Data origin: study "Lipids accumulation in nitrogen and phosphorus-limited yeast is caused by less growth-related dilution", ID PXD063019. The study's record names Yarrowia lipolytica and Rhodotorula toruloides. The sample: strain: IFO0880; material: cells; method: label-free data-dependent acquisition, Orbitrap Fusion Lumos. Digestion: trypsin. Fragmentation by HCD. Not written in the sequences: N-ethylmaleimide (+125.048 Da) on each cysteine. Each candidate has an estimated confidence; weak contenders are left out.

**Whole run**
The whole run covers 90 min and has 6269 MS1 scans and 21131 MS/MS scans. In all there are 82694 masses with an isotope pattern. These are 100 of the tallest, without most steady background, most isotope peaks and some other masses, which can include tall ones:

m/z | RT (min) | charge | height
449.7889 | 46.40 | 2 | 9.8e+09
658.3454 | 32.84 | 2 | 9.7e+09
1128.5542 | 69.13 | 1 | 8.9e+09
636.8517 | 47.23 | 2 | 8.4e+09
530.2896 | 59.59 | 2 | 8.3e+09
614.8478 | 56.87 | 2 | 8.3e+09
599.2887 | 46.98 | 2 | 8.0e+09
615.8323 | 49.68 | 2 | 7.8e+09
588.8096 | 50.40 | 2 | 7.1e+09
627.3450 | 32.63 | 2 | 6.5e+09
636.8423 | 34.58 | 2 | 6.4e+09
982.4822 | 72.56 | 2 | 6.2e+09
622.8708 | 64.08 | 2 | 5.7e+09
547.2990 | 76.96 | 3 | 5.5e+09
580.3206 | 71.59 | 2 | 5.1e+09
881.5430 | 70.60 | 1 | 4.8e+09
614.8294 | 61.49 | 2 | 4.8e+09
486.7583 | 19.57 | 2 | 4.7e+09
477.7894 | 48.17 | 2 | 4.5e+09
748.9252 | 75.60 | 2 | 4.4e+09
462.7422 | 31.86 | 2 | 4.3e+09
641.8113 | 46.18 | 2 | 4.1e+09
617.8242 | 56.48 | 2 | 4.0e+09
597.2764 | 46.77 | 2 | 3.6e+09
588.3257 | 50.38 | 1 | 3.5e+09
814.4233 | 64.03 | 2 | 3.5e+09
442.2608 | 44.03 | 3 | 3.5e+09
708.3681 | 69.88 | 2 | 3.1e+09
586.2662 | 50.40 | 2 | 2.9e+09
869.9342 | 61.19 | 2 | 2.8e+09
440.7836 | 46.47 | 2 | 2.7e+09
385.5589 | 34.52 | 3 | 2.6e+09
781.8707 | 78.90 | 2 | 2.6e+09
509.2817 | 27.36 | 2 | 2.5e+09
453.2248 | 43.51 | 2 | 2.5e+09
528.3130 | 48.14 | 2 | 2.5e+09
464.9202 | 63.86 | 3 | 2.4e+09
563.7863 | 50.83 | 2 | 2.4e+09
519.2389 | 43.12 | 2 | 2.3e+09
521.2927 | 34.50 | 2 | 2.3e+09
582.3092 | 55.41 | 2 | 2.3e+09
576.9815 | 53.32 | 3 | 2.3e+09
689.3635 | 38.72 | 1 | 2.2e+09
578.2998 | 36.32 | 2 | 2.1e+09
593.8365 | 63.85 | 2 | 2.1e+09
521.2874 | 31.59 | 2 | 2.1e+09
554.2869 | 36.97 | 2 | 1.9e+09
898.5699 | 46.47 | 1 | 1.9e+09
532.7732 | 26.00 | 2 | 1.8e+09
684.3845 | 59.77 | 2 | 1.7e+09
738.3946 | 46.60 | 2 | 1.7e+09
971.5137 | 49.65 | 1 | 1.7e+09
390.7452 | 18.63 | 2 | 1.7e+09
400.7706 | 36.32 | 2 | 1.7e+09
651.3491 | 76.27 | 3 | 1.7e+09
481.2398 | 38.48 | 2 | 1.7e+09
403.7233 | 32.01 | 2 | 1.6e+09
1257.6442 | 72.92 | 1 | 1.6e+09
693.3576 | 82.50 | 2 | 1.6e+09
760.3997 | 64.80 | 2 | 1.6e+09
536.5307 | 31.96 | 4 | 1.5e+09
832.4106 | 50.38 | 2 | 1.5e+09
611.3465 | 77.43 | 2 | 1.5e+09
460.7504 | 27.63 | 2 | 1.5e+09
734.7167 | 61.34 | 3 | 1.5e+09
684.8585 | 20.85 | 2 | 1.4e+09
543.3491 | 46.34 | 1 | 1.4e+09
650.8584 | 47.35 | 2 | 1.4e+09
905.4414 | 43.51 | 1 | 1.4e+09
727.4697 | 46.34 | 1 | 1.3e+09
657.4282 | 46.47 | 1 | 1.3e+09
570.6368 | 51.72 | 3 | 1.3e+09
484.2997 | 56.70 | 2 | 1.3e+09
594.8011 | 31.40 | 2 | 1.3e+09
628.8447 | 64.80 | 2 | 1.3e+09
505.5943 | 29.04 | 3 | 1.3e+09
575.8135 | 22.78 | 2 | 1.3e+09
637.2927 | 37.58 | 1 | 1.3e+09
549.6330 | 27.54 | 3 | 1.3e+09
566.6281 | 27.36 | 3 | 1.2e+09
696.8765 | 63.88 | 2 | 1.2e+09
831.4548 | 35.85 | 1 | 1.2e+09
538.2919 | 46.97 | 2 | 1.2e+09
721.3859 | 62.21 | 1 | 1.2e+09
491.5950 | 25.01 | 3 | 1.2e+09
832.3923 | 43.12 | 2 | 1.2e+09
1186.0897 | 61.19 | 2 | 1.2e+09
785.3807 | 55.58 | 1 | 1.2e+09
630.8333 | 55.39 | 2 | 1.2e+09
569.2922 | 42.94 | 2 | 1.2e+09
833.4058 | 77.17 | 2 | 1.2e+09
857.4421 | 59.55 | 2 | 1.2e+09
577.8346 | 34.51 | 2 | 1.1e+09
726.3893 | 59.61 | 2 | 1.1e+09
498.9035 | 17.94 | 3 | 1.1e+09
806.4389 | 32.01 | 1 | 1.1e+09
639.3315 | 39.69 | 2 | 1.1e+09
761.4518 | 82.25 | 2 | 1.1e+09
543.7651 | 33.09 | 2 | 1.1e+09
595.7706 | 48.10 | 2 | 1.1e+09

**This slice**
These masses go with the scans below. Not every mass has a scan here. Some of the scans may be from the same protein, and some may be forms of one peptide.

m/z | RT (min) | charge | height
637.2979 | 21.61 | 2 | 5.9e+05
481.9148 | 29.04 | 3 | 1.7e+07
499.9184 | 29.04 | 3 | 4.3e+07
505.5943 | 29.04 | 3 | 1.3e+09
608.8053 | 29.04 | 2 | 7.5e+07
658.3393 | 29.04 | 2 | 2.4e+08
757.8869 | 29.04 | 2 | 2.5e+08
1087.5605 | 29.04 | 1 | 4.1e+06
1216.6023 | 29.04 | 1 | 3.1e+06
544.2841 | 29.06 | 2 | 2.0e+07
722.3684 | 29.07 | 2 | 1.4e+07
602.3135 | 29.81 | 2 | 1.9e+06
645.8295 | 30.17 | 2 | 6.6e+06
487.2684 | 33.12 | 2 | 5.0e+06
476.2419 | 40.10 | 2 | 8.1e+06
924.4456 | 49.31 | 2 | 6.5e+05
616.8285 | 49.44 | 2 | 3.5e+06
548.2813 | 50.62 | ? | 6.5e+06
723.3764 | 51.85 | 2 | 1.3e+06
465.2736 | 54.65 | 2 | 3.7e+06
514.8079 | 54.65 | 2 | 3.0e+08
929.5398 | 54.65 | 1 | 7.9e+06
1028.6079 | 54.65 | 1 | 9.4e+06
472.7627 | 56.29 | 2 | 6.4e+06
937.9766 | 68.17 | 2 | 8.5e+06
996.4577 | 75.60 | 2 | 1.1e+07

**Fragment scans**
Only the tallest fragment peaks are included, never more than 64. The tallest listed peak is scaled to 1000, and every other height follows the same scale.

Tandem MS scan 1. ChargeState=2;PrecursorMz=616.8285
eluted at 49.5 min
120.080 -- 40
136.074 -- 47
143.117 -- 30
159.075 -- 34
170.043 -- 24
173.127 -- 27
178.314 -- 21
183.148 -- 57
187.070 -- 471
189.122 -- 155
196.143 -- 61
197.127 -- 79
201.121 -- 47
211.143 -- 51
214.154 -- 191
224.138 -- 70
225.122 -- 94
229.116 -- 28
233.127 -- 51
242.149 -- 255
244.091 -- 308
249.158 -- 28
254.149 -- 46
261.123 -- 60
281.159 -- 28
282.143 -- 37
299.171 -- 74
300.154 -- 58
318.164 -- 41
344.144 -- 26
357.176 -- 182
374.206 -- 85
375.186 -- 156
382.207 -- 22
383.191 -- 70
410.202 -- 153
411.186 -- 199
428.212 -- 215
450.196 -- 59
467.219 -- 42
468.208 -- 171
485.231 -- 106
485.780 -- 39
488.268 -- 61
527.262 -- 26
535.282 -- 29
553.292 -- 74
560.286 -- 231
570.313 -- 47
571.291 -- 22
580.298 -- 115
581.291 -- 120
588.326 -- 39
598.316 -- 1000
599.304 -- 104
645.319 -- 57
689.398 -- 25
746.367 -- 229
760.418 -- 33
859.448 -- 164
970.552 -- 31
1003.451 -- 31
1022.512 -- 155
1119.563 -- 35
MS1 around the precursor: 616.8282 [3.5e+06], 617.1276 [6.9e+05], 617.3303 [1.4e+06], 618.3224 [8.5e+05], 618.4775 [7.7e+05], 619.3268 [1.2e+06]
What it could be:
1. LPYITADASGPK (fairly high, 85%)
Fragment annotation: 136.074 -> immonium Y, 183.148 -> a2, 211.143 -> b2, 374.206 -> b3, 560.286 -> y11++, 645.319 -> y7, 746.367 -> y8, 859.448 -> y9, 1022.512 -> y10, 1119.563 -> y11

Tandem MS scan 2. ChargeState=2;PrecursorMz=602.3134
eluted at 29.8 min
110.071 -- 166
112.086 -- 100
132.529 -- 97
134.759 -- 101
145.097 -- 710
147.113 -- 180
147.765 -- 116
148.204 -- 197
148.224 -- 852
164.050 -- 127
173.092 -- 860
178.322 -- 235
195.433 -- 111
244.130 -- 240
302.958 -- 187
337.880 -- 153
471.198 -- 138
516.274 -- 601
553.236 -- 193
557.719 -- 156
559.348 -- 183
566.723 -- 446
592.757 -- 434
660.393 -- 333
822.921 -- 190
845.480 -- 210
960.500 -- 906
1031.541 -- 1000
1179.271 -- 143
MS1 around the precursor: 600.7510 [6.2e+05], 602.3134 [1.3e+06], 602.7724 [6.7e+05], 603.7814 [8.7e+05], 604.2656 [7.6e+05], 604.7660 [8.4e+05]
What it could be:
1. TAADGQTAVEIK (high, 99%)
Fragment annotation: 145.097 -> a2, 147.113 -> y1, 173.092 -> b2, 244.130 -> b3, 516.274 -> y10++, 559.348 -> y5, 660.393 -> y6, 845.480 -> y8, 960.500 -> y9, 1031.541 -> y10

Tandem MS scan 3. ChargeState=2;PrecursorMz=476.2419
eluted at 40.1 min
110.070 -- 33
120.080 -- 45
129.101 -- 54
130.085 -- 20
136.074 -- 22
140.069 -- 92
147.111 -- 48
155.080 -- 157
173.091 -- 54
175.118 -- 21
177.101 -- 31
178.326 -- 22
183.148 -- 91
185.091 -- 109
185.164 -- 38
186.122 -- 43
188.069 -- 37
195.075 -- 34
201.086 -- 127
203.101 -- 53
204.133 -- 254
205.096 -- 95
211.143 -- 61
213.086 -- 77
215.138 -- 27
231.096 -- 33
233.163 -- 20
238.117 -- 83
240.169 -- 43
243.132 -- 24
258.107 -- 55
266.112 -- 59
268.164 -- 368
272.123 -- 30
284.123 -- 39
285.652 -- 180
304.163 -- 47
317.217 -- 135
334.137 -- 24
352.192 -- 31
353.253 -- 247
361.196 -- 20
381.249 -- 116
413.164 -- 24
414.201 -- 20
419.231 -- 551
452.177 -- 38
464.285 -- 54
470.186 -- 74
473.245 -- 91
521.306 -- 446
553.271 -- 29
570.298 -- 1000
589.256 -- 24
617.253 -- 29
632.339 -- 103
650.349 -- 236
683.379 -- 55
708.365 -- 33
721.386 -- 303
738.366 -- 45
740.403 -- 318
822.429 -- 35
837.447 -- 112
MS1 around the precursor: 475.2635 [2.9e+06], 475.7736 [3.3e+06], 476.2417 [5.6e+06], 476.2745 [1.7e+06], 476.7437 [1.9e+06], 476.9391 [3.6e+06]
What it could be:
1. ETAEGFLGK (high, 99%)
Fragment annotation: 120.080 -> immonium F, 129.101 -> y1-H2O, 130.085 -> y1-NH3, 147.111 -> y1, 186.122 -> y2-H2O, 203.101 -> a2, 204.133 -> y2, 213.086 -> b2-H2O, 231.096 -> b2, 258.107 -> internal AEG, 284.123 -> b3-H2O, 317.217 -> y3, 334.137 -> internal EGF, 352.192 -> y7-H2O++, 361.196 -> y7++, 413.164 -> b4-H2O, 464.285 -> y4, 470.186 -> b5-H2O, 521.306 -> y5, 617.253 -> b6-H2O, 632.339 -> y6-H2O, 650.349 -> y6, 721.386 -> y7, 822.429 -> y8

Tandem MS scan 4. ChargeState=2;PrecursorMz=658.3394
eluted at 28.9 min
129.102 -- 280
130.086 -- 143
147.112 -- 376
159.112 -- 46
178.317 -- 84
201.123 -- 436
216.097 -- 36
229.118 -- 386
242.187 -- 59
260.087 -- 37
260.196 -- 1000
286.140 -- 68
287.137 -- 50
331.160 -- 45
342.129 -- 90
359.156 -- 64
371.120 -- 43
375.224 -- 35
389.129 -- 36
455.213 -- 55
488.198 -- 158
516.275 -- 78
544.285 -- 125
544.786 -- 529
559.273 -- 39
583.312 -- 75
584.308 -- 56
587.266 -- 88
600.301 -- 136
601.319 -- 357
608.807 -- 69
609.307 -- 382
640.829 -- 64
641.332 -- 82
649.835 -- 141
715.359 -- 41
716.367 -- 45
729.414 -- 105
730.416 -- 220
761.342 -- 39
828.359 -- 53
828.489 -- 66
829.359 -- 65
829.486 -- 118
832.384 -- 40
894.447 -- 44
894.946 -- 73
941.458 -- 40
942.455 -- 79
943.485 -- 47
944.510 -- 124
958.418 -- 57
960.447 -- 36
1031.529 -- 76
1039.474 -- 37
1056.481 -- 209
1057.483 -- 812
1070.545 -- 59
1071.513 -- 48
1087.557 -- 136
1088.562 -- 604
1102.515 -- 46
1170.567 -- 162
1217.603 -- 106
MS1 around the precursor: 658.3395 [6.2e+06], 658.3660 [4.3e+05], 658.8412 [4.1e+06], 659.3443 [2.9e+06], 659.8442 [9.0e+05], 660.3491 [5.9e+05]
What it could be:
1. VEGSDVKPEDIK (high, 99%)
Fragment annotation: 129.102 -> y1-H2O, 130.086 -> y1-NH3, 147.112 -> y1, 201.123 -> a2, 229.118 -> b2, 242.187 -> y2-H2O, 260.087 -> internal GSD, 260.196 -> y2, 286.140 -> b3, 342.129 -> internal PED, 359.156 -> internal GSDV, 375.224 -> y3, 389.129 -> internal EGSD, 455.213 -> internal PEDI, 488.198 -> b5, 544.285 -> y10++, 559.273 -> a6, 583.312 -> y5-H2O, 587.266 -> b6, 601.319 -> y5, 608.807 -> y11++, 715.359 -> b7, 729.414 -> y6, 828.489 -> y7, 941.458 -> b9, 1056.481 -> b10, 1070.545 -> y10-NH3, 1087.557 -> y10

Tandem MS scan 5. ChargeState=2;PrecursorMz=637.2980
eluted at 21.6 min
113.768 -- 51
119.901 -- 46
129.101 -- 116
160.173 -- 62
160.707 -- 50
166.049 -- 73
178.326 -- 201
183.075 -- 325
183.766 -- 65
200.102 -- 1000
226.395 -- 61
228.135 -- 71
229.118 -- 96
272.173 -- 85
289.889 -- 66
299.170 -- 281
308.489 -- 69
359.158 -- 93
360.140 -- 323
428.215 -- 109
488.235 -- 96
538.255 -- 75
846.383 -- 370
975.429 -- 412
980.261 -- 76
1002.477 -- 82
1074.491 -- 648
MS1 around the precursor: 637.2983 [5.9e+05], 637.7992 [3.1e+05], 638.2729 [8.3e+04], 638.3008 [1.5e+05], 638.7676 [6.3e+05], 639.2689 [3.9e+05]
What it could be:
1. AQVEGSDVKPED (fairly high, 90%)
Fragment annotation: 183.075 -> b2-NH3, 200.102 -> b2, 228.135 -> internal QV, 229.118 -> internal VE, 299.170 -> b3, 359.158 -> internal GSDV, 360.140 -> y3, 428.215 -> b4, 488.235 -> y4, 846.383 -> y8, 975.429 -> y9, 1074.491 -> y10

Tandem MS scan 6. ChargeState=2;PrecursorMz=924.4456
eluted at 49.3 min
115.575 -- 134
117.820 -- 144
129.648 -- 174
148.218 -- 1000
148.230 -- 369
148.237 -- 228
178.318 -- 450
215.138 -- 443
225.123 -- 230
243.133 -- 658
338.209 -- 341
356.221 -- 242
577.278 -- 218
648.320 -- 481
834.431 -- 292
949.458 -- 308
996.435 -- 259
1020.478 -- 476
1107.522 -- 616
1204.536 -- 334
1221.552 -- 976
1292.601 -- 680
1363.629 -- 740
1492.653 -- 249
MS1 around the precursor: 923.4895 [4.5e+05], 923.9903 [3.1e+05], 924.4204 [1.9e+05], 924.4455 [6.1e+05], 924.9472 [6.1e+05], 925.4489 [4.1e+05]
What it could be:
1. ELIEAANSADSVAAETEK (high, 99%)
Fragment annotation: 215.138 -> a2, 225.123 -> b2-H2O, 243.133 -> b2, 338.209 -> b3-H2O, 356.221 -> b3, 577.278 -> y5, 648.320 -> y6, 834.431 -> y8, 949.458 -> y9, 1020.478 -> y10, 1107.522 -> y11, 1204.536 -> y12-NH3, 1221.552 -> y12, 1292.601 -> y13, 1363.629 -> y14, 1492.653 -> y15

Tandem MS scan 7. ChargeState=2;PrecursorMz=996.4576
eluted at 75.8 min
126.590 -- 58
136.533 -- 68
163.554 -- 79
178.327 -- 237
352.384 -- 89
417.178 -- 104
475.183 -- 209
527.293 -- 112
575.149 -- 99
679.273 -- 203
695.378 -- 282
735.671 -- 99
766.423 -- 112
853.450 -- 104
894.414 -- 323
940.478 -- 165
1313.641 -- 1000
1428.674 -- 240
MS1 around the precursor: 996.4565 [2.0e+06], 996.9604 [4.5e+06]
What it could be:
1. FGPDFDPFESSAPAPSAPR (high, 99%)
Fragment annotation: 417.178 -> b4, 475.183 -> internal PDFD, 527.293 -> y5, 679.273 -> b6, 695.378 -> y7, 766.423 -> y8, 853.450 -> y9, 894.414 -> y17++, 940.478 -> y10, 1313.641 -> y13, 1428.674 -> y14

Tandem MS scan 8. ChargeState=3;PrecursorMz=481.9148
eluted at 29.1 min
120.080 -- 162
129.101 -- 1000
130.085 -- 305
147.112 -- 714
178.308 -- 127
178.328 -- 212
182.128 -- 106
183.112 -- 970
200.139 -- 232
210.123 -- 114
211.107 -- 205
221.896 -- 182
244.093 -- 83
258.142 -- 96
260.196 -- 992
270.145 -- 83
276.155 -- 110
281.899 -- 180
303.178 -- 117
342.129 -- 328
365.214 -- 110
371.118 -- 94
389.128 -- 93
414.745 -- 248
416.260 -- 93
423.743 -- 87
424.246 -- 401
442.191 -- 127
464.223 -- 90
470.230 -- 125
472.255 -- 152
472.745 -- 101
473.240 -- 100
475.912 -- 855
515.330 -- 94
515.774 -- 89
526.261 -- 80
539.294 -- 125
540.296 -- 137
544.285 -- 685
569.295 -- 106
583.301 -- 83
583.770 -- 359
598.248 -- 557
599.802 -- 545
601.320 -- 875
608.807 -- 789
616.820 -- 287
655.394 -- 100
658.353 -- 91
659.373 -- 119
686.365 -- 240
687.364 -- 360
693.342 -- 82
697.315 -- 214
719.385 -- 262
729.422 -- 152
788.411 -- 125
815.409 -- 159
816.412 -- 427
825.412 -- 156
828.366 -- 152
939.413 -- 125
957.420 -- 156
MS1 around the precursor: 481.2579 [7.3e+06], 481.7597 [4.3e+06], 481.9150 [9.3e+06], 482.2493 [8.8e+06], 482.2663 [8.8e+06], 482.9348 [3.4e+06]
Relative to scan 4, this peptide measures about 128.06 Da heavier. The two peak together, so the shorter may have broken off the longer in the ion source. The peaks in common include that scan's y1, y2, y5, y6, y10++ and y11++.
What it could be:
1. QVEGSDVKPEDIK (high, 99%)
Fragment annotation: 129.101 -> y1-H2O, 130.085 -> y1-NH3, 147.112 -> y1, 200.139 -> a2, 210.123 -> b2-H2O, 211.107 -> b2-NH3, 260.196 -> y2, 342.129 -> internal PED, 365.214 -> y6++, 389.128 -> internal EGSD, 414.745 -> y7++, 472.255 -> y8++, 475.912 -> prec-H2O+++, 515.774 -> y9++, 526.261 -> b10-H2O++, 544.285 -> y10++, 583.301 -> y5-H2O, 583.770 -> b11-H2O++, 598.248 -> b6-H2O, 599.802 -> y11-H2O++, 601.320 -> y5, 608.807 -> y11++, 658.353 -> y12++, 697.315 -> b7-H2O, 729.422 -> y6, 825.412 -> b8-H2O

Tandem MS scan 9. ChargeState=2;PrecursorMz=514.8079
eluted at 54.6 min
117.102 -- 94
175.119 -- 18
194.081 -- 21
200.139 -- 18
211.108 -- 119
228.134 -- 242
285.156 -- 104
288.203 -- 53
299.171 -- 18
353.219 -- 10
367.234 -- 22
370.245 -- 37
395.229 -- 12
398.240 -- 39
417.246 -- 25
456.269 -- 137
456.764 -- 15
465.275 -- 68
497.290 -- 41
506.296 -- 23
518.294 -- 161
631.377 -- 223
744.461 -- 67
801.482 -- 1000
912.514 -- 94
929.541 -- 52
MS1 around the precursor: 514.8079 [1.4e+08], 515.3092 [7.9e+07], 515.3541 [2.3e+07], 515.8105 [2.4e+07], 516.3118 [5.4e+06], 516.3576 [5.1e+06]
What it could be:
1. VQGLITELR (high, 99%)
Fragment annotation: 175.119 -> y1, 200.139 -> a2, 211.108 -> b2-NH3, 228.134 -> b2, 285.156 -> b3, 288.203 -> y2, 299.171 -> internal QGL, 370.245 -> a4, 398.240 -> b4, 417.246 -> y3, 456.269 -> y8-H2O++, 456.764 -> y8-NH3++, 465.275 -> y8++, 506.296 -> prec-NH3++, 518.294 -> y4, 631.377 -> y5, 744.461 -> y6, 801.482 -> y7, 912.514 -> y8-NH3, 929.541 -> y8

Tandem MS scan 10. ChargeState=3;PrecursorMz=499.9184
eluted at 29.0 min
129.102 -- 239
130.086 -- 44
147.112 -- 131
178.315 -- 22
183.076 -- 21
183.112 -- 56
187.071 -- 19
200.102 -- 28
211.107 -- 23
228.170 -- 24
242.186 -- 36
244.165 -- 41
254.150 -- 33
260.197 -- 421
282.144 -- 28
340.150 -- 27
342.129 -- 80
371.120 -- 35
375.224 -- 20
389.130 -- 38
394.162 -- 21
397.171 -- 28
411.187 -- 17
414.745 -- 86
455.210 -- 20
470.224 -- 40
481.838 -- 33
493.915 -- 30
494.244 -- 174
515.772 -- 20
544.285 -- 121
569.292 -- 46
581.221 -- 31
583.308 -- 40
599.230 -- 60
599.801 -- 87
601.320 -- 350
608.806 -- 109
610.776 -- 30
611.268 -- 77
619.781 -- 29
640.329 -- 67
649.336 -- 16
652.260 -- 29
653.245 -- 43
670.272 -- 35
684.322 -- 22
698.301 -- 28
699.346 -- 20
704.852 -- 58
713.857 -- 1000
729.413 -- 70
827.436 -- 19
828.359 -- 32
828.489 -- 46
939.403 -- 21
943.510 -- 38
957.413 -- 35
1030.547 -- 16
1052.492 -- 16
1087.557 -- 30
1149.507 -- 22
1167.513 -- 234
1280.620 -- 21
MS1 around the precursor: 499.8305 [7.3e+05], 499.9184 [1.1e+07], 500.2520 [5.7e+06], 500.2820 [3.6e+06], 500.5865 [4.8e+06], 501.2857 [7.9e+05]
Compared with scan 8, the neutral mass is about 54.01 Da heavier. The two peak together, so the shorter may have broken off the longer in the ion source. Recurring here: that scan's y1, y2, y5, y6, y7++, y9++, y10++ and y11++.
What it could be:
1. AQ(-17.03)VEGSDVKPEDIK (low, 60%)
Fragment annotation: 129.102 -> y1-H2O, 130.086 -> y1-NH3, 147.112 -> y1, 183.076 -> b2, 183.112 -> internal Q(-17.03)V-CO, 187.071 -> internal EG, 211.107 -> internal Q(-17.03)V, 228.170 -> internal VK, 242.186 -> y2-H2O, 254.150 -> a3, 260.197 -> y2, 282.144 -> b3, 340.150 -> internal Q(-17.03)VE, 342.129 -> internal PED, 375.224 -> y3, 389.130 -> internal EGSD, 394.162 -> b4-NH3, 397.171 -> internal Q(-17.03)VEG, 411.187 -> b4, 414.745 -> y7++, 455.210 -> internal PEDI, 470.224 -> internal KPED, 493.915 -> prec-H2O+++, 494.244 -> prec-NH3+++, 515.772 -> y9++, 544.285 -> y10++, 583.308 -> y5-H2O, 599.801 -> y11-H2O++, 601.320 -> y5, 608.806 -> y11++, 610.776 -> b12-H2O++, 611.268 -> b12-NH3++, 619.781 -> b12++, 649.336 -> y12-H2O++, 652.260 -> b7-H2O, 653.245 -> b7-NH3, 670.272 -> b7, 704.852 -> y13-H2O++, 713.857 -> y13++, 729.413 -> y6, 828.489 -> y7, 943.510 -> y8, 1030.547 -> y9, 1087.557 -> y10

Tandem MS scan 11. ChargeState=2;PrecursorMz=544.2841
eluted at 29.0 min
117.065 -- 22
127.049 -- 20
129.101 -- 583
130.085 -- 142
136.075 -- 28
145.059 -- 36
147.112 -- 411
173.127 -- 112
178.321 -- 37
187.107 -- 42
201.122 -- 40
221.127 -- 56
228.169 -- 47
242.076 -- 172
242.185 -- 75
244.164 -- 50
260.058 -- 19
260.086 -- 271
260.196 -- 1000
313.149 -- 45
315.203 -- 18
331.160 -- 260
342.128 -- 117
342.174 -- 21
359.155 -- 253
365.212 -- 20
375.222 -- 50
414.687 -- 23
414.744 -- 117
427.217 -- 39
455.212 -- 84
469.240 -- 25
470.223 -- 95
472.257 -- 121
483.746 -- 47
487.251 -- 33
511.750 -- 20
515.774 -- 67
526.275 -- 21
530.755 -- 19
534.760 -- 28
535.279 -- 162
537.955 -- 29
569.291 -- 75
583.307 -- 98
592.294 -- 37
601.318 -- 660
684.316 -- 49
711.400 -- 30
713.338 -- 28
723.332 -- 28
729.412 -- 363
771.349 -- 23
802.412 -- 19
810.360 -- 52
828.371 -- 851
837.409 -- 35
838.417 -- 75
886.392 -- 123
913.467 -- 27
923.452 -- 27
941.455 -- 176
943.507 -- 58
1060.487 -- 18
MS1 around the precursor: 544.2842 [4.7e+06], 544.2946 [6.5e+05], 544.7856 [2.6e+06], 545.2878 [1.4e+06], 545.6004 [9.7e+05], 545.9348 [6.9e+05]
Against scan 4, the neutral mass is about 228.11 Da lighter. The two peak together, so the shorter may have broken off the longer in the ion source. Recurring here: scan 4's y1, y2, y3, y5 and y6. Shifted by that mass: that scan's b5 to 260.086 (b3 here), b6 to 359.155 (b4 here), b7 to 487.251 (b5 here), b9 to 713.338 (b7 here), b10 to 828.371 (b8 here).
What it could be:
1. GSDVKPEDIK (high, 99%)
Fragment annotation: 117.065 -> a2, 127.049 -> b2-H2O, 129.101 -> y1-H2O, 130.085 -> y1-NH3, 145.059 -> b2, 147.112 -> y1, 228.169 -> internal VK, 242.076 -> b3-H2O, 242.185 -> y2-H2O, 260.086 -> b3, 260.196 -> y2, 331.160 -> a4, 342.128 -> internal PED, 359.155 -> b4, 365.212 -> y6++, 375.222 -> y3, 414.687 -> b8++, 414.744 -> y7++, 455.212 -> internal PEDI, 469.240 -> b5-H2O, 470.223 -> b5-NH3, 472.257 -> y8++, 487.251 -> b5, 515.774 -> y9++, 535.279 -> prec-H2O++, 583.307 -> y5-H2O, 601.318 -> y5, 711.400 -> y6-H2O, 713.338 -> b7, 729.412 -> y6, 810.360 -> b8-H2O, 828.371 -> b8, 923.452 -> b9-H2O, 941.455 -> b9, 943.507 -> y8

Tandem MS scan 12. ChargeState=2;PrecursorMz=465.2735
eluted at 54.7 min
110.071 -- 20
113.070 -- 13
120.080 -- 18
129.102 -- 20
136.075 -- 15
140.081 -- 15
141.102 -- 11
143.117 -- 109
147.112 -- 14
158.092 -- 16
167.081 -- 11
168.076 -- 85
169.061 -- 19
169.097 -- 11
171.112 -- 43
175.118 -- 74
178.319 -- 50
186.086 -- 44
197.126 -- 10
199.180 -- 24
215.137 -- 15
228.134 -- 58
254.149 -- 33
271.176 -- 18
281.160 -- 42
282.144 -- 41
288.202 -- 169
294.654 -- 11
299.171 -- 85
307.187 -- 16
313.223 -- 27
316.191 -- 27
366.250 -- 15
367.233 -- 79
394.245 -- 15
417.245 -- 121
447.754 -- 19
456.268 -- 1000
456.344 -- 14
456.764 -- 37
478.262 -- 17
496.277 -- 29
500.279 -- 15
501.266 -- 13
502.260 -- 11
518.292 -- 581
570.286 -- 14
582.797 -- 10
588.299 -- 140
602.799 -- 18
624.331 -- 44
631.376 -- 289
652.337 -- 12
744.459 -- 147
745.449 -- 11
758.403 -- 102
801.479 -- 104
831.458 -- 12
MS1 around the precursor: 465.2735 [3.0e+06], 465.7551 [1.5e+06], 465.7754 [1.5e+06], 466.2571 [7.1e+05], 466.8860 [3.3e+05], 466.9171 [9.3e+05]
Compared with scan 9, this peptide measures about 99.07 Da lighter. The two peak together, so the shorter may have broken off the longer in the ion source. The peaks in common include scan 9's y1, y2, y3, y4, y5, y6 and y7. Shifted by that mass: scan 9's b3 to 186.086 (b2 here), b4 to 299.171 (b3 here).
What it could be:
1. QGLITELR (high, 99%)
Fragment annotation: 143.117 -> internal GL-CO, 158.092 -> a2, 168.076 -> b2-H2O, 169.061 -> b2-NH3, 171.112 -> internal GL, 175.118 -> y1, 186.086 -> b2, 197.126 -> internal IT-H2O, 215.137 -> internal IT, 271.176 -> a3, 281.160 -> b3-H2O, 282.144 -> b3-NH3, 288.202 -> y2, 299.171 -> b3, 307.187 -> y5-H2O++, 316.191 -> y5++, 394.245 -> b4-H2O, 417.245 -> y3, 456.268 -> prec-H2O++, 456.764 -> prec-NH3++, 496.277 -> b5-NH3, 500.279 -> y4-H2O, 501.266 -> y4-NH3, 518.292 -> y4, 624.331 -> b6-H2O, 631.376 -> y5, 744.459 -> y6, 801.479 -> y7

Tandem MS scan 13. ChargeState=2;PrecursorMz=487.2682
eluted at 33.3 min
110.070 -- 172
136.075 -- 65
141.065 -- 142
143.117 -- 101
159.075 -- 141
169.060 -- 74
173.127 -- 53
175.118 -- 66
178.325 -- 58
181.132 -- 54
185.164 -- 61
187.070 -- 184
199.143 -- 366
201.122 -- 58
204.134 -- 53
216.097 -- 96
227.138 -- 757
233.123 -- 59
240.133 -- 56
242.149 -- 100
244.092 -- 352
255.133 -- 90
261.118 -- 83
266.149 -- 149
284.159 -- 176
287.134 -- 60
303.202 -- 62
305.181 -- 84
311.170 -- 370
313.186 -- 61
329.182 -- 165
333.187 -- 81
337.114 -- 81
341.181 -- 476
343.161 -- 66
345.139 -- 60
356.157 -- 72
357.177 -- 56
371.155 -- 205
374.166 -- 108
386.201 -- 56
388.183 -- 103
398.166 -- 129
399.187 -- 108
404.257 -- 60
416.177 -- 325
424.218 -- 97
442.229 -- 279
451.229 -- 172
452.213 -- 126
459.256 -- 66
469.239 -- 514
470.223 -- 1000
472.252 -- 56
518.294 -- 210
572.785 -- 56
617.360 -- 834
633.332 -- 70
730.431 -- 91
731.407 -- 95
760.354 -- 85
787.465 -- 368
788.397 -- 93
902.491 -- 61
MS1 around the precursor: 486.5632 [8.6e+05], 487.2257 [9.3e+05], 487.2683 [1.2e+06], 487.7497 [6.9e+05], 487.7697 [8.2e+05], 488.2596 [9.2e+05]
What it could be:
1. ADGIVNVSAK (high, 99%)
Fragment annotation: 159.075 -> a2, 169.060 -> b2-H2O, 187.070 -> b2, 201.122 -> y2-NH3, 216.097 -> a3, 244.092 -> b3, 305.181 -> y3, 313.186 -> internal VNV, 329.182 -> a4, 357.177 -> b4, 518.294 -> y5, 617.360 -> y6, 787.465 -> y8, 902.491 -> y9

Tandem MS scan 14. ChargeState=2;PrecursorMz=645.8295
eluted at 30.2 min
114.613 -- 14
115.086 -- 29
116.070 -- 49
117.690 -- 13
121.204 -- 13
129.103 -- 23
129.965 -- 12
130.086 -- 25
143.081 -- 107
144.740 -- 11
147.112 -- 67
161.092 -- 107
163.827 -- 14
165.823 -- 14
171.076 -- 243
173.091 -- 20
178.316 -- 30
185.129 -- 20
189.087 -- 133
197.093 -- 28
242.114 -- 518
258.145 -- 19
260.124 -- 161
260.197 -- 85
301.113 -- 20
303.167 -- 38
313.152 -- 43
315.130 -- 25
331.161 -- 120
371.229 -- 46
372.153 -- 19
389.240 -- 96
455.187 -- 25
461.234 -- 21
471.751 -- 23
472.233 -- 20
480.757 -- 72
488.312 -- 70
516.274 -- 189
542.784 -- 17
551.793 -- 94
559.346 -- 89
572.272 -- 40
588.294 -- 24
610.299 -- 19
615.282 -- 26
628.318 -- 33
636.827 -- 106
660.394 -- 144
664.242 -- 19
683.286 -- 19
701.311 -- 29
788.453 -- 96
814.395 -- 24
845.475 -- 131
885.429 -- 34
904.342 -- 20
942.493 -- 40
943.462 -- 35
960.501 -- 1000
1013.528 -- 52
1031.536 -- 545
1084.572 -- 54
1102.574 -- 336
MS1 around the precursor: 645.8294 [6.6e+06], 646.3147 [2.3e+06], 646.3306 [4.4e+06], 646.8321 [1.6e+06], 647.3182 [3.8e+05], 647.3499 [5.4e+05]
Compared with scan 2, this peptide measures about 87.03 Da heavier. Shared peaks include that scan's y1, y5, y6, y8, y9, y10 and y10++. Shifted by that mass: scan 2's b2 to 260.124 (b3 here), b3 to 331.161 (b4 here).
What it could be:
1. STAADGQTAVEIK (high, 99%)
Fragment annotation: 115.086 -> internal AA-CO, 129.103 -> y1-H2O, 130.086 -> y1-NH3, 143.081 -> internal AA, 147.112 -> y1, 161.092 -> a2, 171.076 -> b2-H2O, 173.091 -> internal TA, 189.087 -> b2, 242.114 -> b3-H2O, 260.124 -> b3, 260.197 -> y2, 301.113 -> internal DGQ, 303.167 -> a4, 313.152 -> b4-H2O, 315.130 -> internal AADG, 331.161 -> b4, 371.229 -> y3-H2O, 372.153 -> internal ADGQ, 389.240 -> y3, 471.751 -> y9-H2O++, 480.757 -> y9++, 488.312 -> y4, 516.274 -> y10++, 542.784 -> y11-H2O++, 551.793 -> y11++, 559.346 -> y5, 636.827 -> prec-H2O++, 660.394 -> y6, 788.453 -> y7, 845.475 -> y8, 942.493 -> y9-H2O, 960.501 -> y9, 1013.528 -> y10-H2O, 1031.536 -> y10, 1084.572 -> y11-H2O, 1102.574 -> y11

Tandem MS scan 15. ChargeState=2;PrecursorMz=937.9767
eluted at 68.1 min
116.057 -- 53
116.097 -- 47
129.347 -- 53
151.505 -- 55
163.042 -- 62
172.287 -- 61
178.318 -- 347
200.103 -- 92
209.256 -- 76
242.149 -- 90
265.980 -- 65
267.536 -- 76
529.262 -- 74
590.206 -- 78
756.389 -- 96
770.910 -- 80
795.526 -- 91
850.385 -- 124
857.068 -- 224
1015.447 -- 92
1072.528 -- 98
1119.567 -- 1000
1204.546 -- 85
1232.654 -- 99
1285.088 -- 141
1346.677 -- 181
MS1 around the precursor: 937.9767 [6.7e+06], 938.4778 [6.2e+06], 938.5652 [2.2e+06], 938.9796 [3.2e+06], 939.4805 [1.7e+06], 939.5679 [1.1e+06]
What it could be:
1. AQTDINLPYITADASGPK (low, 60%)
Fragment annotation: 200.103 -> b2, 529.262 -> b5, 756.389 -> b7, 1119.567 -> y11, 1232.654 -> y12

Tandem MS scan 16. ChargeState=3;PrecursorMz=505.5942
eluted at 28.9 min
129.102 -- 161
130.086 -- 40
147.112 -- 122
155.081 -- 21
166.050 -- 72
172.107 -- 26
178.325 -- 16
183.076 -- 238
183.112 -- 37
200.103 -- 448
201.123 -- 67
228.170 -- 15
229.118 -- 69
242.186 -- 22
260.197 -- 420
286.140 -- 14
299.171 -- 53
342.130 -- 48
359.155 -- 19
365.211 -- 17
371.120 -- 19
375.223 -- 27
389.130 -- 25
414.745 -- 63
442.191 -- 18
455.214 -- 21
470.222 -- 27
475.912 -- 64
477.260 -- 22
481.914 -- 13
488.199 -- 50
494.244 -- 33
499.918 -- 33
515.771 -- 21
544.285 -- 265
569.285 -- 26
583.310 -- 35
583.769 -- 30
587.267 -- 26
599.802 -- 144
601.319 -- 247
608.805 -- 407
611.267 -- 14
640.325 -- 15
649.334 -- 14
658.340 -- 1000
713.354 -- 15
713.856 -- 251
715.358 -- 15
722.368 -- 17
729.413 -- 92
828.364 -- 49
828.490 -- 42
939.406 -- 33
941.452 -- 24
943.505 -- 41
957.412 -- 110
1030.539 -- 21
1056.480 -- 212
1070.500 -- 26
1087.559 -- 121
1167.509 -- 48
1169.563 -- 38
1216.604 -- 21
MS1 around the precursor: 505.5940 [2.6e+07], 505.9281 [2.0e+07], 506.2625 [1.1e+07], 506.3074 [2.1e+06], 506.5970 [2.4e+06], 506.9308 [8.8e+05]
Relative to scan 8, the neutral mass is about 71.04 Da heavier. The two peak together, so the shorter may have broken off the longer in the ion source. Shared peaks include that scan's y5, y6, y6++, y7++, y9++, y10++, y11++ and y12++.
What it could be:
1. AQVEGSDVKPEDIK (high, 99%)
Fragment annotation: 129.102 -> y1-H2O, 130.086 -> y1-NH3, 147.112 -> y1, 172.107 -> a2, 183.076 -> b2-NH3, 200.103 -> b2, 201.123 -> internal VE-CO, 228.170 -> internal VK, 229.118 -> internal VE, 242.186 -> y2-H2O, 260.197 -> y2, 286.140 -> internal VEG, 299.171 -> b3, 342.130 -> internal PED, 359.155 -> internal GSDV, 365.211 -> y6++, 375.223 -> y3, 389.130 -> internal EGSD, 414.745 -> y7++, 455.214 -> internal PEDI, 470.222 -> internal KPED, 481.914 -> y13+++, 499.918 -> prec-NH3+++, 515.771 -> y9++, 544.285 -> y10++, 583.310 -> y5-H2O, 599.802 -> y11-H2O++, 601.319 -> y5, 608.805 -> y11++, 649.334 -> y12-H2O++, 658.340 -> y12++, 713.856 -> y13-NH3++, 722.368 -> y13++, 729.413 -> y6, 943.505 -> y8, 1030.539 -> y9, 1087.559 -> y10, 1216.604 -> y11

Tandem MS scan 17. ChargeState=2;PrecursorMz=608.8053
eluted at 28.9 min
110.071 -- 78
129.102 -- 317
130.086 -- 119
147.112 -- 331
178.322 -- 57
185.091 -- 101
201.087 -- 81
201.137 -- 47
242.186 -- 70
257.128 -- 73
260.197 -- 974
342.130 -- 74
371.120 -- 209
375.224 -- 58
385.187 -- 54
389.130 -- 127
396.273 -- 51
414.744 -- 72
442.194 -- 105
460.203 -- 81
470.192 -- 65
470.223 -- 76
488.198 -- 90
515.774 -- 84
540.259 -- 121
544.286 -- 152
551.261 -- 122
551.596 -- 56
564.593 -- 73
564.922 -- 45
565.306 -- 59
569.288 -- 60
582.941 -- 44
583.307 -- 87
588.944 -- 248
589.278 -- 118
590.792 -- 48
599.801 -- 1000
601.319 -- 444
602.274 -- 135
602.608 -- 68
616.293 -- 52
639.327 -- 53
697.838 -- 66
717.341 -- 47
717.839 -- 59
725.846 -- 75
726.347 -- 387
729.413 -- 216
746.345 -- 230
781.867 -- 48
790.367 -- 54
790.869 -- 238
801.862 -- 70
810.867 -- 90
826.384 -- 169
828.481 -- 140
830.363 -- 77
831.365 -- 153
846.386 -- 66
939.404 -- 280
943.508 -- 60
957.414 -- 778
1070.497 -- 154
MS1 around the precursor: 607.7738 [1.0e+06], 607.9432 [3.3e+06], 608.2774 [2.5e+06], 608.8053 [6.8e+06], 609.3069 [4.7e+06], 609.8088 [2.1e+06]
Against scan 4, this peptide measures about 99.07 Da lighter. The two peak together, so the shorter may have broken off the longer in the ion source. Recurring here: scan 4's y1, y2, y3, y5, y6, y7 and y10++. Moved by the same mass: scan 4's b5 to 389.130 (b4 here), b6 to 488.198 (b5 here), b7 to 616.293 (b6 here), b10 to 957.414 (b9 here).
What it could be:
1. EGSDVKPEDIK (high, 99%)
Fragment annotation: 129.102 -> y1-H2O, 130.086 -> y1-NH3, 147.112 -> y1, 242.186 -> y2-H2O, 260.197 -> y2, 342.130 -> internal PED, 371.120 -> b4-H2O, 375.224 -> y3, 389.130 -> b4, 414.744 -> y7++, 460.203 -> a5, 470.192 -> b5-H2O, 470.223 -> internal KPED, 488.198 -> b5, 515.774 -> y9++, 544.286 -> y10++, 583.307 -> y5-H2O, 599.801 -> prec-H2O++, 601.319 -> y5, 616.293 -> b6, 729.413 -> y6, 828.481 -> y7, 939.404 -> b9-H2O, 943.508 -> y8, 957.414 -> b9, 1070.497 -> b10

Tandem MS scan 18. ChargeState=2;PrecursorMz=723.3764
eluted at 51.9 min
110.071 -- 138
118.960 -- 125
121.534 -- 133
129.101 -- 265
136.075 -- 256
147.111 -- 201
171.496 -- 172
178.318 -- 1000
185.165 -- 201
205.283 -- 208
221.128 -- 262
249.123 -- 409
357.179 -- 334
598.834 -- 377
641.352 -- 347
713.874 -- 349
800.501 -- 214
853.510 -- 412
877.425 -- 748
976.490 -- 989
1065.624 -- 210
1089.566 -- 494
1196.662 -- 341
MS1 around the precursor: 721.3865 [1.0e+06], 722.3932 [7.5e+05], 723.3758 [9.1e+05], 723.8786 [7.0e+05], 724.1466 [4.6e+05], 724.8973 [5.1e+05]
What it could be:
1. GLGEIVTTEEQAAK (fairly high, 90%)
Fragment annotation: 129.101 -> y1-H2O, 147.111 -> y1, 357.179 -> b4, 877.425 -> y8, 976.490 -> y9, 1089.566 -> y10

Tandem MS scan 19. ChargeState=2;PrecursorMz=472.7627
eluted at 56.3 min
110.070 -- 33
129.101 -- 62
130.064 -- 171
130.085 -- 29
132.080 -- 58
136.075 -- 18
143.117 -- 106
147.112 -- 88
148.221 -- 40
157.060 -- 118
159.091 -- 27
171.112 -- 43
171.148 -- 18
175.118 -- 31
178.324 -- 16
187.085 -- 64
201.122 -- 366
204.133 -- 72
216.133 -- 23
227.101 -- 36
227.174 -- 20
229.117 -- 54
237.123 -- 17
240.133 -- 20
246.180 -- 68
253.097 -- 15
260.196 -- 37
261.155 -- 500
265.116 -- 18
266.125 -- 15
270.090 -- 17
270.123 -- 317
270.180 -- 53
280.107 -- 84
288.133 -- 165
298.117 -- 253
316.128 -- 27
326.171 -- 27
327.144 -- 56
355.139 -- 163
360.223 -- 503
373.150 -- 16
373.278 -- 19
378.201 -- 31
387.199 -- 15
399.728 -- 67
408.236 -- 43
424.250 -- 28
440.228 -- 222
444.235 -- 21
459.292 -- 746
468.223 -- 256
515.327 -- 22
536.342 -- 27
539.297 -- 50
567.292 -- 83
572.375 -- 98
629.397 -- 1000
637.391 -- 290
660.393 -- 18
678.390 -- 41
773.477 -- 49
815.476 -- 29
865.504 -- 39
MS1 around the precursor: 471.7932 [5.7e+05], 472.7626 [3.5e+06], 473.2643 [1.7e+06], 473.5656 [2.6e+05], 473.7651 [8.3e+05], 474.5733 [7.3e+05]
What it could be:
1. EWGLVVGGK (high, 99%)
Fragment annotation: 129.101 -> y1-H2O, 130.085 -> y1-NH3, 143.117 -> internal GL-CO, 147.112 -> y1, 159.091 -> immonium W, 171.112 -> internal GL, 204.133 -> y2, 261.155 -> y3, 270.180 -> internal GLV, 288.133 -> a2, 298.117 -> b2-H2O, 316.128 -> b2, 355.139 -> b3-H2O, 360.223 -> y4, 373.150 -> b3, 399.728 -> y8-NH3++, 459.292 -> y5, 468.223 -> b4-H2O, 567.292 -> b5-H2O, 572.375 -> y6, 629.397 -> y7, 815.476 -> y8

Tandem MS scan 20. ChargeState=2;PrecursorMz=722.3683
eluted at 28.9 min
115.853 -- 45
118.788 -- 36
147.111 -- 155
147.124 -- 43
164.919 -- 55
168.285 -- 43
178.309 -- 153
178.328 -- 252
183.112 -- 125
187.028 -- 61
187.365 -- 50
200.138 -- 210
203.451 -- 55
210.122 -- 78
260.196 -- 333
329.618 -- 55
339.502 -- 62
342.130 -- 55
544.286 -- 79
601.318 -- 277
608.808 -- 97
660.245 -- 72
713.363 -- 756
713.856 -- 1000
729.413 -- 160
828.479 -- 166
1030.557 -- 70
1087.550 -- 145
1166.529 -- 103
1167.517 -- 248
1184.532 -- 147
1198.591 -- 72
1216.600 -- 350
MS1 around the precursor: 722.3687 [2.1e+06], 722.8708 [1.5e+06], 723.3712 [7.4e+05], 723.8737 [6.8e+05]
Same neutral mass as scan 8, at another charge and at about the same time. The peaks in common include scan 8's y1, y2, y5, y6, y10++ and y11++.
What it could be:
1. QVEGSDVKPEDIK (high, 99%)
Fragment annotation: 147.111 -> y1, 200.138 -> a2, 210.122 -> b2-H2O, 260.196 -> y2, 342.130 -> internal PED, 544.286 -> y10++, 601.318 -> y5, 608.808 -> y11++, 713.363 -> prec-H2O++, 713.856 -> prec-NH3++, 729.413 -> y6, 828.479 -> y7, 1030.557 -> y9, 1087.550 -> y10, 1166.529 -> b11-H2O, 1167.517 -> b11-NH3, 1184.532 -> b11, 1198.591 -> y11-H2O, 1216.600 -> y11

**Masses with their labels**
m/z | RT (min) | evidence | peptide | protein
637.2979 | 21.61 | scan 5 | AQVEGSDVKPED | Iron-sulfur cluster biogenesis chaperone, mitochondrial (A0A061B5K6)
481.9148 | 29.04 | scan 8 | QVEGSDVKPEDIK | Iron-sulfur cluster biogenesis chaperone, mitochondrial (A0A061B5K6)
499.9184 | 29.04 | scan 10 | AQ(-17.03)VEGSDVKPEDIK (uncertain) | Iron-sulfur cluster biogenesis chaperone, mitochondrial (A0A061B5K6), if the peptide is right
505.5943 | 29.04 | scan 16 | AQVEGSDVKPEDIK | Iron-sulfur cluster biogenesis chaperone, mitochondrial (A0A061B5K6)
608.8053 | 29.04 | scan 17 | EGSDVKPEDIK | Iron-sulfur cluster biogenesis chaperone, mitochondrial (A0A061B5K6)
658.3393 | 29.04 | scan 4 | VEGSDVKPEDIK | Iron-sulfur cluster biogenesis chaperone, mitochondrial (A0A061B5K6)
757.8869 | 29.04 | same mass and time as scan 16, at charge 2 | AQVEGSDVKPEDIK | Iron-sulfur cluster biogenesis chaperone, mitochondrial (A0A061B5K6)
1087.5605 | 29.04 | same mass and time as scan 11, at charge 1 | GSDVKPEDIK | Iron-sulfur cluster biogenesis chaperone, mitochondrial (A0A061B5K6)
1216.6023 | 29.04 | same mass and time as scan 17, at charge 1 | EGSDVKPEDIK | Iron-sulfur cluster biogenesis chaperone, mitochondrial (A0A061B5K6)
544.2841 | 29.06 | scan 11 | GSDVKPEDIK | Iron-sulfur cluster biogenesis chaperone, mitochondrial (A0A061B5K6)
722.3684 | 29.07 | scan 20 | QVEGSDVKPEDIK | Iron-sulfur cluster biogenesis chaperone, mitochondrial (A0A061B5K6)
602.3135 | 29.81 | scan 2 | TAADGQTAVEIK | Iron-sulfur cluster biogenesis chaperone, mitochondrial (A0A061B5K6)
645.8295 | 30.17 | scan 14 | STAADGQTAVEIK | Iron-sulfur cluster biogenesis chaperone, mitochondrial (A0A061B5K6)
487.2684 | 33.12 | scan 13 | ADGIVNVSAK | Iron-sulfur cluster biogenesis chaperone, mitochondrial (A0A061B5K6)
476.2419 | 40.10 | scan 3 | ETAEGFLGK | Iron-sulfur cluster biogenesis chaperone, mitochondrial (A0A061B5K6)
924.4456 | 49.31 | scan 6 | ELIEAANSADSVAAETEK | Iron-sulfur cluster biogenesis chaperone, mitochondrial (A0A061B5K6)
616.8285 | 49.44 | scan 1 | LPYITADASGPK | Iron-sulfur cluster biogenesis chaperone, mitochondrial (A0A061B5K6)
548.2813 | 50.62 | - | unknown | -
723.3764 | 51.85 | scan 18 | GLGEIVTTEEQAAK | Mitochondrial genome maintenance protein MGM101 (A0A2T0AGH4)
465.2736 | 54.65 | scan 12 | QGLITELR | Iron-sulfur cluster biogenesis chaperone, mitochondrial (A0A061B5K6)
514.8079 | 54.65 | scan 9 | VQGLITELR | Iron-sulfur cluster biogenesis chaperone, mitochondrial (A0A061B5K6)
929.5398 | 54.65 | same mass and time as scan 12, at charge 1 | QGLITELR | Iron-sulfur cluster biogenesis chaperone, mitochondrial (A0A061B5K6)
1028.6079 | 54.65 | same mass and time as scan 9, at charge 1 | VQGLITELR | Iron-sulfur cluster biogenesis chaperone, mitochondrial (A0A061B5K6)
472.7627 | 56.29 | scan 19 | EWGLVVGGK | Mitochondrial genome maintenance protein MGM101 (A0A2T0AGH4)
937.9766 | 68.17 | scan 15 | AQTDINLPYITADASGPK (uncertain) | Iron-sulfur cluster biogenesis chaperone, mitochondrial (A0A061B5K6), if the peptide is right
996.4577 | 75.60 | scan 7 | FGPDFDPFESSAPAPSAPR | Mitochondrial genome maintenance protein MGM101 (A0A2T0AGH4)

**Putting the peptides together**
- Scans 1, 2, 3, 4, 5, 6, 8, 9, 11, 12, 13, 14, 16, 17 and 20: 14 peptides of Iron-sulfur cluster biogenesis chaperone, mitochondrial (RHTO0S_10e00210g, A0A061B5K6). These scans cover residues 156-164, 309-320, 453-465, 506-515, 557-574, 591-599 and 605-618 of its 660 residues. Scans 10 and 15 may belong here too.
- Scans 7, 18 and 19: 3 peptides of Mitochondrial genome maintenance protein MGM101 (AAT19DRAFT_12508, A0A2T0AGH4). These scans cover residues 42-60, 148-161 and 217-225 of its 311 residues.